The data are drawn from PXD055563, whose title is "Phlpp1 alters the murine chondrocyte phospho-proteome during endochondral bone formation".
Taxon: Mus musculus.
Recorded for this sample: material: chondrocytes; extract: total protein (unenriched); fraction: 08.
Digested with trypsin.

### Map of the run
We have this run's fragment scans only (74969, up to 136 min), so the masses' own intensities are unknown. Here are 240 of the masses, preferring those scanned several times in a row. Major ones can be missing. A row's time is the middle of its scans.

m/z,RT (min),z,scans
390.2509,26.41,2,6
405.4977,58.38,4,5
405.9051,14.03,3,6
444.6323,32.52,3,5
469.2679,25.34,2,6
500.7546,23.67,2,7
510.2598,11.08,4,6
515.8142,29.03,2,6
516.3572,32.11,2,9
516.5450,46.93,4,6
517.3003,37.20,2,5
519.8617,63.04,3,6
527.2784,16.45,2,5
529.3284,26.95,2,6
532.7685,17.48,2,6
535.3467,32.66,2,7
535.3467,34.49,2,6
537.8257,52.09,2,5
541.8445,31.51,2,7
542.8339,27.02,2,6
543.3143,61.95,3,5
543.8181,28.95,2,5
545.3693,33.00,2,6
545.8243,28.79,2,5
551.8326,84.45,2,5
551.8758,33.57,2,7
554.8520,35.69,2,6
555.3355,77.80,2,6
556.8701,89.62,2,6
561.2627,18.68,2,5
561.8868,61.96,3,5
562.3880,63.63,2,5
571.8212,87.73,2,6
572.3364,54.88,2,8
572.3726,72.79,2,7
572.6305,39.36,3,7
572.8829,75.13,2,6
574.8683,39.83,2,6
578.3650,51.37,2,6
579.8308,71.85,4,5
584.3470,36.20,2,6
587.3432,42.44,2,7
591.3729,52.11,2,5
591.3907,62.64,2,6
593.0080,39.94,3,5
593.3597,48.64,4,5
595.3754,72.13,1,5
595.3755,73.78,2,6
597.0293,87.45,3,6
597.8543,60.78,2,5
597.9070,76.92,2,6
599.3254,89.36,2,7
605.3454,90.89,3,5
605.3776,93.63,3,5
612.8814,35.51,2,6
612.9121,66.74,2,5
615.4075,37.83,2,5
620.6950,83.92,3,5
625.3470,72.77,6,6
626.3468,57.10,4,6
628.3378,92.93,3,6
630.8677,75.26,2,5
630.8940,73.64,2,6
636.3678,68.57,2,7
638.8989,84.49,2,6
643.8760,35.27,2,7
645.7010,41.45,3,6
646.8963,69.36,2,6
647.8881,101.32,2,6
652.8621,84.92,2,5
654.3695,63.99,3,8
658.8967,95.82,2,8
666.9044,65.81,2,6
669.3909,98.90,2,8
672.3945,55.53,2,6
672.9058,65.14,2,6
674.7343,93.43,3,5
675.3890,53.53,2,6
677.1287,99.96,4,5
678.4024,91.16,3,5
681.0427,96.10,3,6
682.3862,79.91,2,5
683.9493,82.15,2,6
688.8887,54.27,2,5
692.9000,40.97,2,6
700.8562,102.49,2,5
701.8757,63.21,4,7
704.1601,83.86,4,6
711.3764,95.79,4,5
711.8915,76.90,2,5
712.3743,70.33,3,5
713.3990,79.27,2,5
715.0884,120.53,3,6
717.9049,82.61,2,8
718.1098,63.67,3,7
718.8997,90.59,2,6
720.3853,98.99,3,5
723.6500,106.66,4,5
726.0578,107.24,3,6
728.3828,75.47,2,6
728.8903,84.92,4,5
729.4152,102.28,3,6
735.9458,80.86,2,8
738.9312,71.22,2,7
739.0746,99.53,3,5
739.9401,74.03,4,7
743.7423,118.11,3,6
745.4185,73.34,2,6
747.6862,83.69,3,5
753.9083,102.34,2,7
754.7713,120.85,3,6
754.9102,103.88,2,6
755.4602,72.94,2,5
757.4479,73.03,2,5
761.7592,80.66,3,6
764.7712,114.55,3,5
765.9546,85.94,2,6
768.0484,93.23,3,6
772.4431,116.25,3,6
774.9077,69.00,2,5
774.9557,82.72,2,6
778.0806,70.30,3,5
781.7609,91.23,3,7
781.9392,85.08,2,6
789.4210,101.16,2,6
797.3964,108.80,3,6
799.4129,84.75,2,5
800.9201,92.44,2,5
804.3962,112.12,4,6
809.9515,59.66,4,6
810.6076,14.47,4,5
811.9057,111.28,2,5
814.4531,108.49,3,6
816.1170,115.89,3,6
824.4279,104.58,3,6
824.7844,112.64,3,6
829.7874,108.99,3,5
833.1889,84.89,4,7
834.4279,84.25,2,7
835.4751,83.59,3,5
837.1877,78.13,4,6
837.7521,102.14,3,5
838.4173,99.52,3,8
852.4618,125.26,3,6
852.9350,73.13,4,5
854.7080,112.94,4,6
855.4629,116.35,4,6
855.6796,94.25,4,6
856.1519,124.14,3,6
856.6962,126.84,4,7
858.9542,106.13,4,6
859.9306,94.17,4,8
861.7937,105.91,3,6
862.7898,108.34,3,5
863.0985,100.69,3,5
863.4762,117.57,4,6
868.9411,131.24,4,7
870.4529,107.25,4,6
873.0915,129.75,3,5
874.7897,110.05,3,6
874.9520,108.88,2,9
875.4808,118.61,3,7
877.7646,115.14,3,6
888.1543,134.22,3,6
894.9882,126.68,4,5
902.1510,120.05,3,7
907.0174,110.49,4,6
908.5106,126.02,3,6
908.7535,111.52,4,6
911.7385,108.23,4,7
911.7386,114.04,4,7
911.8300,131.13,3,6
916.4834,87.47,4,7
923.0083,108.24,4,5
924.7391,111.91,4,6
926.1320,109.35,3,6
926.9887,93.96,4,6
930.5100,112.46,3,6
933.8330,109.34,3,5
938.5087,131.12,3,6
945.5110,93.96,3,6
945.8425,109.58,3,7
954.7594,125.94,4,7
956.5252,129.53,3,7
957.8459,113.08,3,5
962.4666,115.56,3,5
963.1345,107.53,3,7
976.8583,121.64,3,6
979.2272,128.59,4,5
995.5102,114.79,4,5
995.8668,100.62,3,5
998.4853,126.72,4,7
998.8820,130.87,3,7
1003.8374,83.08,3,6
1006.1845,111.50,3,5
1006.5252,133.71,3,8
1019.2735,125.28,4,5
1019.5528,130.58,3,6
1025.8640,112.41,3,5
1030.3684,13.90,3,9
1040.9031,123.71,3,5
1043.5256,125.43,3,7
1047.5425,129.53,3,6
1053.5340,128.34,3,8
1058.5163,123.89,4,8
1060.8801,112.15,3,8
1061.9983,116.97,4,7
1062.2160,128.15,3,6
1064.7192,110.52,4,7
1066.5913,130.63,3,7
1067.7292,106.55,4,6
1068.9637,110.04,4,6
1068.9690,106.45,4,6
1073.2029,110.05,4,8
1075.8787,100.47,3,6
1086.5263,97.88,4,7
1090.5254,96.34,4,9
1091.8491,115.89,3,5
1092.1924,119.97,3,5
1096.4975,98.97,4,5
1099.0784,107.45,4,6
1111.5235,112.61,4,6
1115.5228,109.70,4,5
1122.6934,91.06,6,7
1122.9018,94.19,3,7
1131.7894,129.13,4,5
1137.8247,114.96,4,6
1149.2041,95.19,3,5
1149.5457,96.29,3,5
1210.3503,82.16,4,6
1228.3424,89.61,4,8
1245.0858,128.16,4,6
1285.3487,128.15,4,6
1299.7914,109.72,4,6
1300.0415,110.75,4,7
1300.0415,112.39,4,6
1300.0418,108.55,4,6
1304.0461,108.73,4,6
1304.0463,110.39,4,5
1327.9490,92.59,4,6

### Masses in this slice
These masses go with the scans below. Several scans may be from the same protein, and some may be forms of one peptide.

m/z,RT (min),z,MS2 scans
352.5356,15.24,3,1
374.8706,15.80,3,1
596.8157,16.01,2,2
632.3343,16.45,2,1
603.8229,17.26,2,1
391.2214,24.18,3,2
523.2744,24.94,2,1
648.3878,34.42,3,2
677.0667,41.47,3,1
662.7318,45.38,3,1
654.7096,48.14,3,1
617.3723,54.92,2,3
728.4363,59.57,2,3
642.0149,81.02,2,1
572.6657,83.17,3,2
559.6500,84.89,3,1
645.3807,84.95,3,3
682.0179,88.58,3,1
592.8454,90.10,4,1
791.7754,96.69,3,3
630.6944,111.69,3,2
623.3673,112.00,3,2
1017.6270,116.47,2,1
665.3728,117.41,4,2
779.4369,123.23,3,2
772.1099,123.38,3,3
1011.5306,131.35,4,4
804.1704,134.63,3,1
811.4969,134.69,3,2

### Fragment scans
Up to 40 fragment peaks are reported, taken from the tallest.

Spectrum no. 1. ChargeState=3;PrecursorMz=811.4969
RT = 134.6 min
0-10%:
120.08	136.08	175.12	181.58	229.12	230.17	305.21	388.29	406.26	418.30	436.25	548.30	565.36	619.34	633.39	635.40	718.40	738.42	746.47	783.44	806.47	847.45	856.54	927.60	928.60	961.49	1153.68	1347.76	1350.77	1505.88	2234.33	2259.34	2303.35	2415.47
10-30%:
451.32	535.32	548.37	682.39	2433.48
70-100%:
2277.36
Top hit: [TMTpro]-TINIPLLTVVDLAQLTLLR plus a sodium ion in place of a proton (+21.982 Da), site not determined (40%); else something unlisted (60%)
Protein: Lysosome membrane protein 2 (Scarb2, O35114), if the peptide is right
Peak annotations: 175.12 [y1]; 305.21 [intact tag]; 746.47 [b4]; 1505.88 [b11]; 406.26 [b1]; 927.60 [y8]; 633.39 [b3]

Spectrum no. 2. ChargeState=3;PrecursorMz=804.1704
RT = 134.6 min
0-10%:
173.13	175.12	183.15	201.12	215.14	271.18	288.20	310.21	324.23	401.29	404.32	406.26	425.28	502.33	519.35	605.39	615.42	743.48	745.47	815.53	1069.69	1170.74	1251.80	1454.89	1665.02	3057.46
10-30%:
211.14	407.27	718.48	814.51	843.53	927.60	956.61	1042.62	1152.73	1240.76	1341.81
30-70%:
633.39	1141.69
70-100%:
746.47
Top hit: [TMTpro]-TINIPLLTVVDLAQLTLLR (99%)
Protein: Lysosome membrane protein 2 (Scarb2, O35114)
Peak annotations: 746.47 [b4]; 633.39 [b3]; 1141.69 [y10]; 1042.62 [y9]; 927.60 [y8]; 956.61 [b6]; 843.53 [b5]; 1341.81 [y12]; 814.51 [y7]; 718.48 [a4]; 211.14 [IP internal]; 1240.76 [y11]; 1152.73 [b8-H2O]; 183.15 [IP-CO internal]; 743.48 [y6]; 519.35 [b2]; 175.12 [y1]; 502.33 [y4]; 401.29 [y3]; 815.53 [a5]; 406.26 [b1]; 1454.89 [y13]; 615.42 [y5]; 1170.74 [b8]; 1069.69 [b7]; 324.23 [IPL internal]; 288.20 [y2]; 173.13 [TV-CO internal]; 605.39 [a3]; 1251.80 [b9-H2O]; 425.28 [PLLT internal]; 1665.02 [y15]; 271.18 [y2-NH3]; 201.12 [TV internal]; 215.14 [LT internal]

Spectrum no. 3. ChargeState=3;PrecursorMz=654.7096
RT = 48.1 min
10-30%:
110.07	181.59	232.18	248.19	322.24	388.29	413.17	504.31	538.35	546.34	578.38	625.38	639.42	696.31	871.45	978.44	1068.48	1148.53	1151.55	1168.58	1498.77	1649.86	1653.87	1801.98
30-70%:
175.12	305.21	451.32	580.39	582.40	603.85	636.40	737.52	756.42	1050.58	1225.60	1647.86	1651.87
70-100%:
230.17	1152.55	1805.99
Top hit: [TMTpro]-K[TMTpro]GPAEDMSSK[TMTpro] (99%)
Protein: Cytoskeleton-associated protein 5 (Ckap5, A2AGT5)
Peak annotations: 305.21 [intact tag]; 1225.60 [y9]; 451.32 [y1]; 756.42 [y4]; 603.85 [b6^2]; 737.52 [b1]; 625.38 [y3]; 1151.55 [y8-NH3]; 538.35 [y2]; 871.45 [y5]; 413.17 [PAED internal]; 1168.58 [y8]; 546.34 [b5^2]

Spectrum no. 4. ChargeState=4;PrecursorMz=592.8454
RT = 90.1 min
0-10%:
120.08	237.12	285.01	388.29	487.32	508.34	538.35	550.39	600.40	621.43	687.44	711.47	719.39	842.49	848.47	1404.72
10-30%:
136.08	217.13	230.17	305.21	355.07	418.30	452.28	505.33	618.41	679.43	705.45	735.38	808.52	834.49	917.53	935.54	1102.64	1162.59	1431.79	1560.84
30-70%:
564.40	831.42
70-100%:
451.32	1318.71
Top hit: [TMTpro]-K[TMTpro]YSDTDIEPFLK[TMTpro] (99%)
Protein: Cytoskeleton-associated protein 5 (Ckap5, A2AGT5)
Peak annotations: 451.32 [y1]; 1318.71 [b6]; 564.40 [y2]; 136.08 [imm(Y)]; 1560.84 [b8]; 305.21 [intact tag]; 1102.64 [b4]; 808.52 [y4]; 1431.79 [b7]; 711.47 [y3]; 120.08 [imm(F)]

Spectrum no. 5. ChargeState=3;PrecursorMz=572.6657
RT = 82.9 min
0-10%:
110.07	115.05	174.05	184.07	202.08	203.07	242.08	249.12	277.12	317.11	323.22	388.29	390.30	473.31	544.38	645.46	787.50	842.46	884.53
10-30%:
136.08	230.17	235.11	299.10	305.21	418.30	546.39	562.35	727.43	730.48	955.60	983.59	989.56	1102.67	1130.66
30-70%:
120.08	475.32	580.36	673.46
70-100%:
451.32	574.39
Top hit: [TMTpro]-IGVVGGSDFEK[TMTpro] (99%)
Protein: Phosphomannomutase 2 (Pmm2, Q9Z2M7)
Peak annotations: 574.39 [b3]; 451.32 [y1]; 475.32 [b2]; 580.36 [y2]; 120.08 [imm(F)]; 673.46 [b4]; 546.39 [a3]; 989.56 [b8]; 418.30 [b1]; 730.48 [b5]; 562.35 [y2-H2O]; 727.43 [y3]; 305.21 [intact tag]; 390.30 [a1]; 787.50 [b6]; 317.11 [GGSD internal]; 842.46 [y4]; 249.12 [FE-CO internal]; 645.46 [a4]; 184.07 [GGS-H2O internal]; 115.05 [GG internal]; 203.07 [SD internal]; 202.08 [GGS internal]; 277.12 [FE internal]

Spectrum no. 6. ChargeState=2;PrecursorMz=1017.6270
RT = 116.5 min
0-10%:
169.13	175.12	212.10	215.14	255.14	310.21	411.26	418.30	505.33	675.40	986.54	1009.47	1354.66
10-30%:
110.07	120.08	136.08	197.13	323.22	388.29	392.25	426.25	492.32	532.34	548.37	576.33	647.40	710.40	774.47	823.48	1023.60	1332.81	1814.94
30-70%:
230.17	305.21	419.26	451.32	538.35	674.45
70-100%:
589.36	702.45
Top hit: [TMTpro]-NLGIPVITVLGDSK[TMTpro] (99%)
Protein: Cytoskeleton-associated protein 5 (Ckap5, A2AGT5)
Peak annotations: 589.36 [b3]; 702.45 [b4]; 419.26 [b1]; 451.32 [y1]; 674.45 [a4]; 538.35 [y2]; 305.21 [intact tag]; 532.34 [b2]; 1332.81 [y10]; 710.40 [y4]; 1023.60 [y7]; 823.48 [y5]; 197.13 [PV internal]; 169.13 [PV-CO internal]; 215.14 [IT internal]; 310.21 [IPV internal]; 411.26 [PVIT internal]

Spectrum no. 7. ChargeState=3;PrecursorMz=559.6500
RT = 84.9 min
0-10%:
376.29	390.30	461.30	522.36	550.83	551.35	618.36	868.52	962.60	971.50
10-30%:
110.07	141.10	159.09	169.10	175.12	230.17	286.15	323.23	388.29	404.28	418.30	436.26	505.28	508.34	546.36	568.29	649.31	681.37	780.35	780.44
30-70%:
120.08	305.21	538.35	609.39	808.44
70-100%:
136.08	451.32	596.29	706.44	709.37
Top hit: [TMTpro]-MC[Carbamidomethyl]LVYPASK[TMTpro] (99%)
Protein: Cytoskeleton-associated protein 5 (Ckap5, A2AGT5)
Peak annotations: 709.37 [b3]; 706.44 [y4]; 451.32 [y1]; 596.29 [b2]; 136.08 [imm(Y)]; 808.44 [b4]; 538.35 [y2]; 609.39 [y3]; 305.21 [intact tag]; 436.26 [b1]; 681.37 [a3]; 141.10 [PA-CO internal]; 169.10 [PA internal]; 780.44 [a4]; 568.29 [a2]; 971.50 [b5]

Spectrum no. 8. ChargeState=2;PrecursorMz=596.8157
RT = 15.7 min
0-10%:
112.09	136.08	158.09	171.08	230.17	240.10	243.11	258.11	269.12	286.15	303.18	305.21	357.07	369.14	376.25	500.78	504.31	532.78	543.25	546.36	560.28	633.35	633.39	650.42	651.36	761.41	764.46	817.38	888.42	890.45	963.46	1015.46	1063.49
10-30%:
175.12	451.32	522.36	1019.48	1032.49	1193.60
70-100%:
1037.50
Top hit: [TMTpro]-AQEQQ[Deamidated]QR (99%)
Protein: Ribosome-binding protein 1 (Rrbp1, Q99PL5)
Peak annotations: 175.12 [y1]; 303.18 [y2]; 560.28 [y4]; 504.31 [b2]; 633.35 [b3]; 376.25 [b1]; 305.21 [intact tag]; 543.25 [y4-NH3]; 158.09 [y1-NH3]; 761.41 [b4]; 890.45 [b5]; 286.15 [y2-NH3]; 817.38 [y6]; 112.09 [imm(R-NH3)]

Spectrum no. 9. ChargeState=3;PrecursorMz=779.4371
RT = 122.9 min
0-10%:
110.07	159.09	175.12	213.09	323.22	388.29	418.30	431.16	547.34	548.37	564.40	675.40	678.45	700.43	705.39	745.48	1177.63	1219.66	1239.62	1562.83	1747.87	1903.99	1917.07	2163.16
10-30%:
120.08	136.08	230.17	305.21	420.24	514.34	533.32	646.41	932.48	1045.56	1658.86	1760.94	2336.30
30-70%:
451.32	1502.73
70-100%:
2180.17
Top hit: [TMTpro]-DLLQTELSGFLDVQK[TMTpro] with a sodium ion in place of a proton (+21.982 Da) (unlocalised) (90%)
Protein: Protein S100-A1 (S100a1, P56565)
Peak annotations: 451.32 [y1]; 2336.30 [precursor]; 1658.86 [b12]; 420.24 [b1]; 120.08 [imm(F)]; 305.21 [intact tag]; 646.41 [b3]; 533.32 [b2]; 678.45 [y3]; 1219.66 [y8]; 1917.07 [y14]; 1562.83 [y11]

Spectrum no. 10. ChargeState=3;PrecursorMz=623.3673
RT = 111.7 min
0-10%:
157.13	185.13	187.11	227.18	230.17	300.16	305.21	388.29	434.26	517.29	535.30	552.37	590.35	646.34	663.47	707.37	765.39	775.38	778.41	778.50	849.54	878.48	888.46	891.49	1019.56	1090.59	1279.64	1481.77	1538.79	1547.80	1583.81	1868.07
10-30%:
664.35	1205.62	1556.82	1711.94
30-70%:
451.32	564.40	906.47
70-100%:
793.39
Top hit: [TMTpro]-ETEEILADVLK[TMTpro] (99%)
Protein: Eukaryotic translation initiation factor 6 (Eif6, O55135)
Peak annotations: 793.39 [b4]; 906.47 [b5]; 564.40 [y2]; 451.32 [y1]; 664.35 [b3]; 1205.62 [b8]; 778.50 [y4]; 300.16 [LAD internal]; 663.47 [y3]; 765.39 [a4]; 1019.56 [b6]; 849.54 [y5]; 434.26 [b1]; 878.48 [a5]; 535.30 [b2]; 305.21 [intact tag]; 646.34 [b3-H2O]; 775.38 [b4-H2O]; 888.46 [b5-H2O]; 185.13 [LA internal]; 517.29 [b2-H2O]; 157.13 [LA-CO internal]; 227.18 [IL internal]; 1090.59 [b7]

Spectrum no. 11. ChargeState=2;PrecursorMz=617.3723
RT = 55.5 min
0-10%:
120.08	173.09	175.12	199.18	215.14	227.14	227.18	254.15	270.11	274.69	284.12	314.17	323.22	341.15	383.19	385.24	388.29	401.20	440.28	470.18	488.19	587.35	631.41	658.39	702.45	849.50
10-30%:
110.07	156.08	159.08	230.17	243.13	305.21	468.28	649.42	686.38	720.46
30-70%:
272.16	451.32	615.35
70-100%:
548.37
Top hit: SAILEATPK[TMTpro] (99%)
Protein: Ribosome-binding protein 1 (Rrbp1, Q99PL5)
Peak annotations: 548.37 [y2]; 272.16 [b3]; 451.32 [y1]; 243.13 [LE internal]; 305.21 [intact tag]; 649.42 [y3]; 159.08 [b2]; 720.46 [y4]; 215.14 [LE-CO internal]; 314.17 [LEA internal]; 227.18 [IL internal]; 199.18 [IL-CO internal]; 254.15 [b3-H2O]; 849.50 [y5]; 702.45 [y4-H2O]; 385.24 [b4]; 631.41 [y3-H2O]; 173.09 [AT internal]

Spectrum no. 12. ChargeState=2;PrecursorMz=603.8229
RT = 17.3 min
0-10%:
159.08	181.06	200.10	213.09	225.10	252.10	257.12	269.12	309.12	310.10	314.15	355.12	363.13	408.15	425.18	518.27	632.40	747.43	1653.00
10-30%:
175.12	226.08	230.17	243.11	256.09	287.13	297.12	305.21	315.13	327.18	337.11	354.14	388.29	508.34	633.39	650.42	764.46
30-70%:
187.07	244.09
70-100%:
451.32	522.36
Top hit: GEGAQNQAK[TMTpro] (99%)
Protein: Ribosome-binding protein 1 (Rrbp1, Q99PL5)
Peak annotations: 451.32 [y1]; 522.36 [y2]; 244.09 [b3]; 187.07 [b2]; 633.39 [y3-NH3]; 764.46 [y4]; 226.08 [b3-H2O]; 650.42 [y3]; 305.21 [intact tag]; 287.13 [a4]; 243.11 [QN internal]; 315.13 [b4]; 297.12 [b4-H2O]; 257.12 [GAQ internal]; 159.08 [a2]; 747.43 [y4-NH3]; 200.10 [AQ internal]; 632.40 [y3-H2O]; 314.15 [AQN internal]; 425.18 [b5-H2O]

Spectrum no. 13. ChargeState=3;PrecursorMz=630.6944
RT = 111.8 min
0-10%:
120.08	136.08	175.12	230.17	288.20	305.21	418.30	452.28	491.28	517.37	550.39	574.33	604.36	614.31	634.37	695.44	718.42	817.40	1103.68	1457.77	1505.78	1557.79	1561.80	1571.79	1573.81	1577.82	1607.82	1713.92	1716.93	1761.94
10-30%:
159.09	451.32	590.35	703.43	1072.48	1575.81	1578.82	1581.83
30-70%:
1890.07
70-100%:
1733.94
Top hit: [TMTpro]-ETEEILADVLK[TMTpro] + a sodium ion in place of a proton (+21.982 Da) (site open) (40%); else something unlisted (60%)
Protein: Eukaryotic translation initiation factor 6 (Eif6, O55135), if the peptide is right
Peak annotations: 1890.07 [precursor]; 451.32 [y1]; 305.21 [intact tag]

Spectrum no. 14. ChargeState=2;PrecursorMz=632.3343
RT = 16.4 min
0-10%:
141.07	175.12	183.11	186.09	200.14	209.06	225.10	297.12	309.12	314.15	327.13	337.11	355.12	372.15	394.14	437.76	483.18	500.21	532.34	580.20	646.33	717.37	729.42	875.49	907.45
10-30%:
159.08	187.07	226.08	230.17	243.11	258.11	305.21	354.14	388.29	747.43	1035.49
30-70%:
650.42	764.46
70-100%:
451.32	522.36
Top hit: GEANQNQAK[TMTpro] (99%)
Protein: Ribosome-binding protein 1 (Rrbp1, Q99PL5)
Peak annotations: 522.36 [y2]; 451.32 [y1]; 764.46 [y4]; 650.42 [y3]; 187.07 [b2]; 243.11 [NQ internal]; 305.21 [intact tag]; 747.43 [y4-NH3]; 354.14 [b4-H2O]; 258.11 [b3]; 159.08 [a2]; 372.15 [b4]; 186.09 [AN internal]; 500.21 [b5]; 875.49 [y5-NH3]; 314.15 [ANQ internal]; 483.18 [b5-NH3]; 355.12 [b4-NH3]

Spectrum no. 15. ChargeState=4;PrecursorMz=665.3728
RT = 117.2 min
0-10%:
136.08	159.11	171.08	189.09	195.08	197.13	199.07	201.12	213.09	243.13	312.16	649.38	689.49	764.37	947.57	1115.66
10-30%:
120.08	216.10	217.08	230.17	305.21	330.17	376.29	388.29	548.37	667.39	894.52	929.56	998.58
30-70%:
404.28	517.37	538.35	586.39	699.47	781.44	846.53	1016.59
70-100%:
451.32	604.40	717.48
Top hit: [TMTpro]-VLSLETSVSELSSQLNESK[TMTpro] (99%)
Protein: Early endosome antigen 1 (Eea1, Q8BL66)
Peak annotations: 604.40 [b3]; 451.32 [y1]; 717.48 [b4]; 538.35 [y2]; 586.39 [b3-H2O]; 846.53 [b5]; 404.28 [b1]; 517.37 [b2]; 1016.59 [b7-H2O]; 781.44 [y4]; 699.47 [b4-H2O]; 667.39 [y3]; 217.08 [SE internal]; 305.21 [intact tag]; 216.10 [SQ internal]; 376.29 [a1]; 929.56 [b6-H2O]; 330.17 [SLE internal]; 894.52 [y5]; 312.16 [SLE-H2O internal]; 649.38 [y3-H2O]; 189.09 [TS internal]; 201.12 [LS internal]; 689.49 [a4]; 243.13 [LE internal]; 171.08 [TS-H2O internal]; 1115.66 [b8-H2O]; 947.57 [b6]; 199.07 [SE-H2O internal]

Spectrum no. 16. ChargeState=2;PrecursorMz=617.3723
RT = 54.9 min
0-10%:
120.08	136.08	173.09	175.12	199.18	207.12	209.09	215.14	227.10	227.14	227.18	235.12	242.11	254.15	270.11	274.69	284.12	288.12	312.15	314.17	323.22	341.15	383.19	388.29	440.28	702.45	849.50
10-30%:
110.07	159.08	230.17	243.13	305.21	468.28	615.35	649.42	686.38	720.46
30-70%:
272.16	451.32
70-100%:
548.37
Same precursor as scan 11. Recurring here: scan 11's b2, b3, y1, y2, y3, y4 and y5.
Top hit: SAILEATPK[TMTpro] (99%)
Protein: Ribosome-binding protein 1 (Rrbp1, Q99PL5)
Peak annotations: 548.37 [y2]; 451.32 [y1]; 272.16 [b3]; 305.21 [intact tag]; 243.13 [LE internal]; 159.08 [b2]; 649.42 [y3]; 720.46 [y4]; 215.14 [LE-CO internal]; 227.18 [IL internal]; 199.18 [IL-CO internal]; 254.15 [b3-H2O]; 314.17 [LEA internal]; 849.50 [y5]; 702.45 [y4-H2O]; 173.09 [AT internal]

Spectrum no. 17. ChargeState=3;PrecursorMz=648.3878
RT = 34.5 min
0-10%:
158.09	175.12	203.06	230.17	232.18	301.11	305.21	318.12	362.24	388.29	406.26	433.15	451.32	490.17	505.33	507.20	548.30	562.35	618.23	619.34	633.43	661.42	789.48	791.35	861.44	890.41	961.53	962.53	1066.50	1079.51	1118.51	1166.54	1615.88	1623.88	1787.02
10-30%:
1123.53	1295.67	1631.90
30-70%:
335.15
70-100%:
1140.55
Top hit: [TMTpro]-GEGAQNQAK[TMTpro]K[TMTpro] (90%)
Protein: Ribosome-binding protein 1 (Rrbp1, Q99PL5)
Peak annotations: 305.21 [intact tag]; 451.32 [y1]; 362.24 [b1]; 861.44 [b6]; 548.30 [b3]; 619.34 [b4]
Another precursor seems to contribute: [TMTpro]-TVGVQGDC[Carbamidomethyl]R (2+), giving 175.12 [y1]; 335.15 [y2]; 505.33 [b2]; 507.20 [y4]; 562.35 [b3]; 661.42 [b4]; 789.48 [b5]; 791.35 [y7]; 890.41 [y8]; 961.53 [b7]

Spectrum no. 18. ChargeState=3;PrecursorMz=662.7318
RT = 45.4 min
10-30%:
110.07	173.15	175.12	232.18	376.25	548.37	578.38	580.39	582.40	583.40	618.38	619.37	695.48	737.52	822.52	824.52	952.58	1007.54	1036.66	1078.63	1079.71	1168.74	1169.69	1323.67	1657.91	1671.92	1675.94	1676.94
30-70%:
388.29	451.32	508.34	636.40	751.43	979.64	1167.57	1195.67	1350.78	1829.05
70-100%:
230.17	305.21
Top hit: [TMTpro]-K[TMTpro]IEGAQN[Deamidated]QGK[TMTpro] (99%)
Protein: Ribosome-binding protein 1 (Rrbp1, Q99PL5)
Peak annotations: 305.21 [intact tag]; 451.32 [y1]; 636.40 [y3]; 508.34 [y2]; 1350.78 [b7]; 751.43 [y4]; 979.64 [b3]; 619.37 [y3-NH3]; 737.52 [b1]; 1007.54 [y7]; 1036.66 [b4]; 618.38 [b6^2]

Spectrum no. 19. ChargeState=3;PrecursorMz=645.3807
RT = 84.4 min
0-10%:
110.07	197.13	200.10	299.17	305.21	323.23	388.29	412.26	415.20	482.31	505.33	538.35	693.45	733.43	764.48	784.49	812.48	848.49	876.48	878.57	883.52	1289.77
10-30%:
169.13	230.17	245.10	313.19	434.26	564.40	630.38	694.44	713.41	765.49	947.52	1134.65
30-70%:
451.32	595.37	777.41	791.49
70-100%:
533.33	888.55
Top hit: [TMTpro]-EVPM[Oxidation]VAVPPVGSK[TMTpro] (99%)
Protein: Ribosome-binding protein 1 (Rrbp1, Q99PL5)
Peak annotations: 888.55 [y6]; 533.33 [b2]; 777.41 [b4]; 595.37 [y3]; 791.49 [y5]; 451.32 [y1]; 434.26 [b1]; 630.38 [b3]; 694.44 [y4]; 713.41 [b4-CH4SO]; 947.52 [b6]; 245.10 [PM[Oxidation] internal]; 169.13 [VP-CO internal]; 305.21 [intact tag]; 883.52 [b6-CH4SO]; 505.33 [a2]; 538.35 [y2]; 876.48 [b5]; 197.13 [VP internal]; 848.49 [a5]; 812.48 [b5-CH4SO]; 415.20 [PM[Oxidation]VA internal]

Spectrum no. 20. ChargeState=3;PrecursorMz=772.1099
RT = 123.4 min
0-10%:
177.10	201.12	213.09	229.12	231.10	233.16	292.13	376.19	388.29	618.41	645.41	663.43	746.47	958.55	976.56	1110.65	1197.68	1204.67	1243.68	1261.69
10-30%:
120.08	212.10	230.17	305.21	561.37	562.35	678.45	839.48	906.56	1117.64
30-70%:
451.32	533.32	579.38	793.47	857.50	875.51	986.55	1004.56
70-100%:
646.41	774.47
Against scan 9, the neutral mass is about 21.98 Da lighter. Shared peaks include that scan's b2, b3, y1 and y3. Shifted by that mass: that scan's y8 to 1197.68.
Top hit: [TMTpro]-DLLQTELSGFLDVQK[TMTpro] (99%)
Protein: Protein S100-A1 (S100a1, P56565)
Peak annotations: 646.41 [b3]; 774.47 [b4]; 857.50 [b5-H2O]; 451.32 [y1]; 1004.56 [b6]; 533.32 [b2]; 579.38 [y2]; 986.55 [b6-H2O]; 875.51 [b5]; 793.47 [y4]; 120.08 [imm(F)]; 562.35 [y2-NH3]; 678.45 [y3]; 1117.64 [b7]; 906.56 [y5]; 561.37 [y2-H2O]; 305.21 [intact tag]; 1243.68 [b9-H2O]; 231.10 [TE internal]; 1261.69 [b9]; 1204.67 [b8]; 618.41 [a3]; 213.09 [TE-H2O internal]; 976.56 [a6]; 376.19 [FLD internal]; 292.13 [SGF internal]; 1110.65 [y7]; 746.47 [a4]; 201.12 [LS internal]; 1197.68 [y8]; 229.12 [LD internal]

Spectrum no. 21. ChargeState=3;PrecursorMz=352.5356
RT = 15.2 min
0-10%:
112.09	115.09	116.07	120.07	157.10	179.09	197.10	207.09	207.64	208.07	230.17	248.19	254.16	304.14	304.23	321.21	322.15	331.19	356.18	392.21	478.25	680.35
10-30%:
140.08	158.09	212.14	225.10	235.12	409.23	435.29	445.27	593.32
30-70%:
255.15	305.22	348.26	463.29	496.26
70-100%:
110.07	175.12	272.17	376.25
Top hit: [TMTpro]-SAPSPHR (65%); else [TMTpro]-SAPSHPR (25%); else [TMTpro]-ASPSPHR (10%)
These differ by one swap of neighbours.
Protein: Uncharacterized protein (Kdf1, Q922Q0), if the peptide is right
Peak annotations (top candidate): 110.07 [imm(H)]; 175.12 [y1]; 463.29 [b2]; 305.22 [intact tag]; 496.26 [y4]; 435.29 [a2]; 158.09 [y1-NH3]; 445.27 [b2-H2O]; 409.23 [y3]; 593.32 [y5]; 235.12 [PH internal]; 304.14 [SPH-H2O internal]; 478.25 [y4-H2O]; 322.15 [SPH internal]; 392.21 [y3-NH3]; 112.09 [imm(R-NH3)]

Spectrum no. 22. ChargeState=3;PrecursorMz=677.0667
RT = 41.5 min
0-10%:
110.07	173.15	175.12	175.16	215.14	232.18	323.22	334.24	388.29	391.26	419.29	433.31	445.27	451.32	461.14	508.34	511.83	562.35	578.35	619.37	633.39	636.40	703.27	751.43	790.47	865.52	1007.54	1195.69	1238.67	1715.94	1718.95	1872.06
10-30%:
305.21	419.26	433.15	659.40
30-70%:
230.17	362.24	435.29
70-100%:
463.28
Top hit: [TMTpro]-K[TMTpro]GVEGAQN[Deamidated]QGK[TMTpro] (90%)
Protein: Ribosome-binding protein 1 (Rrbp1, Q99PL5)
Peak annotations: 305.21 [intact tag]; 451.32 [y1]; 508.34 [y2]; 636.40 [y3]; 619.37 [y3-NH3]; 751.43 [y4]; 433.31 [y1-H2O]; 511.83 [b4^2]; 1007.54 [y7]

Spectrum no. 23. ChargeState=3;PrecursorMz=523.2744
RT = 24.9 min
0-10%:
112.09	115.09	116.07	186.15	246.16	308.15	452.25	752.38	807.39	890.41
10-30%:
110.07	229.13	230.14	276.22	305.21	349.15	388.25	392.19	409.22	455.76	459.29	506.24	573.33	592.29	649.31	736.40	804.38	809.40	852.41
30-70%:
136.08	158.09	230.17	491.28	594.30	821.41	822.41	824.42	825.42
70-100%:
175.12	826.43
Top hit: none found

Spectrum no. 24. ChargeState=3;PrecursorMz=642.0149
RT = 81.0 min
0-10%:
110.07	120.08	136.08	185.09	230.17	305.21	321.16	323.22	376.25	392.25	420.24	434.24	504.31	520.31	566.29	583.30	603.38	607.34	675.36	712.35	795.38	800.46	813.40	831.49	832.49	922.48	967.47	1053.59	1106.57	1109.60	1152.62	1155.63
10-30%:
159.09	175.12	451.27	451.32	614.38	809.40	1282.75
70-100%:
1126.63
Top hit: [TMTpro]-SQSSDLTTWYK[TMTpro] (99%)
Protein: HBS1-like protein (Hbs1l, Q69ZS7)
Peak annotations: 809.40 [b5]; 451.32 [y1]; 614.38 [y2]; 159.09 [imm(W)]; 136.08 [imm(Y)]; 305.21 [intact tag]; 520.31 [b2]; 922.48 [b6]; 800.46 [y3]; 392.25 [b1]; 1106.57 [b8-H2O]; 607.34 [b3]
Another precursor seems to contribute: [TMTpro]-AQVLDLYR (2+), giving 175.12 [y1]; 451.27 [y3]; 504.31 [b2]; 566.29 [y4]; 603.38 [b3]; 831.49 [b5]

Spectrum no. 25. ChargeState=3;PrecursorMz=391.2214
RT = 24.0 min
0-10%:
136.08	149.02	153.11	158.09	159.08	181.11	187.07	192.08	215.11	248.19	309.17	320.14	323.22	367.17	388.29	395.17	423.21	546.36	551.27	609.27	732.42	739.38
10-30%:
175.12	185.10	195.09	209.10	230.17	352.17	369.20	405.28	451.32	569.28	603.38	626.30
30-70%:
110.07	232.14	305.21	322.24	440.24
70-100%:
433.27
Top hit: [TMTpro]-QLGEAHGR (99%)
Protein: Early endosome antigen 1 (Eea1, Q8BL66)
Peak annotations: 433.27 [b1]; 110.07 [imm(H)]; 305.21 [intact tag]; 232.14 [y2]; 440.24 [y4]; 405.28 [a1]; 626.30 [y6]; 175.12 [y1]; 369.20 [y3]; 185.10 [y3^2]; 209.10 [AH internal]; 352.17 [y3-NH3]; 603.38 [b3]; 195.09 [HG internal]; 569.28 [y5]; 158.09 [y1-NH3]; 739.38 [y7]; 159.08 [GE-CO internal]; 181.11 [AH-CO internal]; 551.27 [y5-H2O]; 546.36 [b2]; 187.07 [GE internal]; 395.17 [GEAH internal]; 215.11 [y2-NH3]; 423.21 [y4-NH3]; 609.27 [y6-NH3]; 732.42 [b4]

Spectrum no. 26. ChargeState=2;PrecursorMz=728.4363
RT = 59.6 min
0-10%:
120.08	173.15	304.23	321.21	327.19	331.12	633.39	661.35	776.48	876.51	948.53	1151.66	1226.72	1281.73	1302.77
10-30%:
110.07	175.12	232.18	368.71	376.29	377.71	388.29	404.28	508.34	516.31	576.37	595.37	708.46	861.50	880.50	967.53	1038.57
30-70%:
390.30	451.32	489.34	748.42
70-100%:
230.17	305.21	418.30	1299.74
Top hit: [TMTpro]-IASGDISGK[TMTpro] (99%)
Protein: WD repeat-containing protein 1 (Wdr1, O88342)
Peak annotations: 305.21 [intact tag]; 418.30 [b1]; 748.42 [b5]; 390.30 [a1]; 489.34 [b2]; 451.32 [y1]; 595.37 [y3]; 708.46 [y4]; 508.34 [y2]; 1038.57 [y8]; 576.37 [b3]; 861.50 [b6]; 967.53 [y7]; 880.50 [y6]; 331.12 [ASGD internal]; 948.53 [b7]; 633.39 [b4]

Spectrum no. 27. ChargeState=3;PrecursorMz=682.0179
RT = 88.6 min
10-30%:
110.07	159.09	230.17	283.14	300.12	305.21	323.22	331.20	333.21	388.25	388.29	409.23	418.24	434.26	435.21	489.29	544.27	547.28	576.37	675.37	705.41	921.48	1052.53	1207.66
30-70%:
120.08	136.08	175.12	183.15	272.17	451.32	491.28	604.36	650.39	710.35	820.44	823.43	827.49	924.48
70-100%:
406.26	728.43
Top hit: [TMTpro]-EGITDTAQTIYETAAR (90%)
Protein: Autophagy-related protein 2 homolog B (Atg2b, Q80XK6)
Peak annotations: 406.26 [a1]; 604.36 [b3]; 710.35 [y6]; 136.08 [imm(Y)]; 491.28 [b2]; 175.12 [y1]; 820.44 [b5]; 823.43 [y7]; 924.48 [y8]; 705.41 [b4]; 305.21 [intact tag]; 418.24 [y4]; 576.37 [a3]; 1052.53 [y9]; 921.48 [b6]; 547.28 [y5]; 434.26 [b1]

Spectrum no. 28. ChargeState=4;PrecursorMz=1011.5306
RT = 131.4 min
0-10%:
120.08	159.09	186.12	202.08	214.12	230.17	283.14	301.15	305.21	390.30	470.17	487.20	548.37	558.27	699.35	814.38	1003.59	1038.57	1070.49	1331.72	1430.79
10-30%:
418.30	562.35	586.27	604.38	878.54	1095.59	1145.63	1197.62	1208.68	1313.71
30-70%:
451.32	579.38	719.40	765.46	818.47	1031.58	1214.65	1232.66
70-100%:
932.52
Top hit: [TMTpro]-IWDVNVNSVVSTFPMGSNVLDQQLGC[Carbamidomethyl]LWQK[TMTpro] (99%)
Protein: WD repeat-containing protein 1 (Wdr1, O88342)
Peak annotations: 932.52 [b5]; 1031.58 [b6]; 818.47 [b4]; 719.40 [b3]; 1214.65 [b8-H2O]; 451.32 [y1]; 1232.66 [b8]; 765.46 [y3]; 579.38 [y2]; 1095.59 [y6]; 418.30 [b1]; 586.27 [PMGSNV internal]; 1313.71 [b9-H2O]; 1145.63 [b7]; 1208.68 [y7]; 878.54 [y4]; 604.38 [b2]; 562.35 [y2-NH3]; 283.14 [VNS-H2O internal]; 214.12 [VN internal]; 487.20 [PMGSN internal]; 305.21 [intact tag]; 301.15 [VNS internal]; 120.08 [imm(F)]; 202.08 [NS internal]; 1331.72 [b9]; 1430.79 [b10]; 1038.57 [y5]; 159.09 [imm(W)]; 186.12 [VN-CO internal]; 1003.59 [a6]; 390.30 [a1]

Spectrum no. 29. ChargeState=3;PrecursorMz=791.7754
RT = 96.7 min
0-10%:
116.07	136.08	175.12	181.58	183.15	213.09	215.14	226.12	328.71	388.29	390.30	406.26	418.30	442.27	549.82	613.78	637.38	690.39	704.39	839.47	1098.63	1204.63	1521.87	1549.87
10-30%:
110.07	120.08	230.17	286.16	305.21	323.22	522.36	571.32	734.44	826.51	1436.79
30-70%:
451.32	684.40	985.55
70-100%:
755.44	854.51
Top hit: [TMTpro]-HEIAVMLLEGGANPDAK[TMTpro] (99%)
Protein: 26S proteasome non-ATPase regulatory subunit 10 (Psmd10, Q9Z2X2)
Peak annotations: 755.44 [b4]; 854.51 [b5]; 684.40 [b3]; 451.32 [y1]; 985.55 [b6]; 734.44 [y4]; 522.36 [y2]; 826.51 [a5]; 1436.79 [b11-H2O]; 305.21 [intact tag]; 571.32 [b2]; 286.16 [b2^2]; 110.07 [imm(H)]; 442.27 [b1]; 637.38 [y3]; 549.82 [b7^2]; 1098.63 [b7]; 690.39 [b10-H2O^2]; 213.09 [PD internal]

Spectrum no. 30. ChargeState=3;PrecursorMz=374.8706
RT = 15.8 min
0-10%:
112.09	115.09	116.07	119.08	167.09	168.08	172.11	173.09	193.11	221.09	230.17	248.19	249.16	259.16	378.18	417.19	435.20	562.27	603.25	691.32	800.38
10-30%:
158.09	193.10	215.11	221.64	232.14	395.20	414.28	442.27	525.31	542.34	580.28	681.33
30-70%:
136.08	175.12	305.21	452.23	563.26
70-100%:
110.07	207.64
Top hit: [TMTpro]-HTQGYGR (99%)
Protein: LIX1-like protein (Lix1l, Q8BQ89)
Peak annotations: 110.07 [imm(H)]; 452.23 [y4]; 305.21 [intact tag]; 136.08 [imm(Y)]; 175.12 [y1]; 563.26 [y5-NH3]; 158.09 [y1-NH3]; 414.28 [a1]; 442.27 [b1]; 215.11 [y2-NH3]; 221.64 [b1^2]; 193.10 [GY-CO internal]; 681.33 [y6]; 232.14 [y2]; 580.28 [y5]; 525.31 [b2-H2O]; 395.20 [y3]; 378.18 [y3-NH3]; 221.09 [GY internal]; 112.09 [imm(R-NH3)]; 435.20 [y4-NH3]

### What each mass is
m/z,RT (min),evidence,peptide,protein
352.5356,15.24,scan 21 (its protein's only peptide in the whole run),[TMTpro]-SAPSPHR (uncertain),"Kdf1, if the peptide is right (rests on one peptide)"
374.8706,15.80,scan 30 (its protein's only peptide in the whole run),[TMTpro]-HTQGYGR,Lix1l (rests on one peptide)
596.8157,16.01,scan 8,[TMTpro]-AQEQQ[Deamidated]QR,Rrbp1
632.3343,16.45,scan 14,GEANQNQAK[TMTpro],Rrbp1
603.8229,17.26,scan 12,GEGAQNQAK[TMTpro],Rrbp1
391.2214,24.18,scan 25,[TMTpro]-QLGEAHGR,Eea1
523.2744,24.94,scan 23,unknown,-
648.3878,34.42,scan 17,[TMTpro]-GEGAQNQAK[TMTpro]K[TMTpro],Rrbp1
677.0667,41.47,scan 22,[TMTpro]-K[TMTpro]GVEGAQN[Deamidated]QGK[TMTpro],Rrbp1
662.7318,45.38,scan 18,[TMTpro]-K[TMTpro]IEGAQN[Deamidated]QGK[TMTpro],Rrbp1
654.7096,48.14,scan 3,[TMTpro]-K[TMTpro]GPAEDMSSK[TMTpro],Ckap5
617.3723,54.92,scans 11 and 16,SAILEATPK[TMTpro],Rrbp1
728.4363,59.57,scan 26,[TMTpro]-IASGDISGK[TMTpro],Wdr1
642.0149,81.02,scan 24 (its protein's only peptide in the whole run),[TMTpro]-SQSSDLTTWYK[TMTpro],Hbs1l (rests on one peptide)
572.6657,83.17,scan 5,[TMTpro]-IGVVGGSDFEK[TMTpro],Pmm2
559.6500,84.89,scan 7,[TMTpro]-MC[Carbamidomethyl]LVYPASK[TMTpro],Ckap5
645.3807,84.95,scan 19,[TMTpro]-EVPM[Oxidation]VAVPPVGSK[TMTpro],Rrbp1
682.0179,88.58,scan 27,[TMTpro]-EGITDTAQTIYETAAR,Atg2b
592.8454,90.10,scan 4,[TMTpro]-K[TMTpro]YSDTDIEPFLK[TMTpro],Ckap5
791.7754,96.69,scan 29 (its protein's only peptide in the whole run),[TMTpro]-HEIAVMLLEGGANPDAK[TMTpro],Psmd10 (rests on one peptide)
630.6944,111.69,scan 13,[TMTpro]-ETEEILADVLK[TMTpro] + a sodium ion in place of a proton (+21.982 Da) (site open) (only a guess),"Eif6, if the peptide is right"
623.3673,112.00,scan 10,[TMTpro]-ETEEILADVLK[TMTpro],Eif6
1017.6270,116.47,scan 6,[TMTpro]-NLGIPVITVLGDSK[TMTpro],Ckap5
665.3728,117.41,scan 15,[TMTpro]-VLSLETSVSELSSQLNESK[TMTpro],Eea1
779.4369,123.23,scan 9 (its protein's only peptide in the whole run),[TMTpro]-DLLQTELSGFLDVQK[TMTpro] with a sodium ion in place of a proton (+21.982 Da); the site is not settled,S100a1 (rests on one peptide)
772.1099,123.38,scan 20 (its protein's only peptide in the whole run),[TMTpro]-DLLQTELSGFLDVQK[TMTpro],S100a1 (rests on one peptide)
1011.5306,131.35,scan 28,[TMTpro]-IWDVNVNSVVSTFPMGSNVLDQQLGC[Carbamidomethyl]LWQK[TMTpro],Wdr1
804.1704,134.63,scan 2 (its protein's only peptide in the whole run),[TMTpro]-TINIPLLTVVDLAQLTLLR,Scarb2 (rests on one peptide)
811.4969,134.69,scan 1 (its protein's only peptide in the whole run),[TMTpro]-TINIPLLTVVDLAQLTLLR + a sodium ion in place of a proton (+21.982 Da) (site open) (only a guess),"Scarb2, if the peptide is right (rests on one peptide)"

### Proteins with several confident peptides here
- Scans 3, 4, 6 and 7: 4 peptides of Cytoskeleton-associated protein 5 (Ckap5, A2AGT5). These scans cover residues 941-954, 1316-1324, 1454-1463 and 1859-1870 of its 2032 residues.
- Scans 8, 11, 12, 14, 16, 17, 18, 19 and 22: 8 peptides of Ribosome-binding protein 1 (Rrbp1, Q99PL5). These scans cover residues 167-188, 221-230, 380-390, 392-400, 431-440 and 1111-1117 of its 1605 residues.
- Scans 15 and 25: 2 peptides of Early endosome antigen 1 (Eea1, Q8BL66). These scans cover residues 429-436 and 616-634 of its 1411 residues.
- Scans 26 and 28: 2 peptides of WD repeat-containing protein 1 (Wdr1, O88342). These scans cover residues 73-81 and 260-289 of its 606 residues.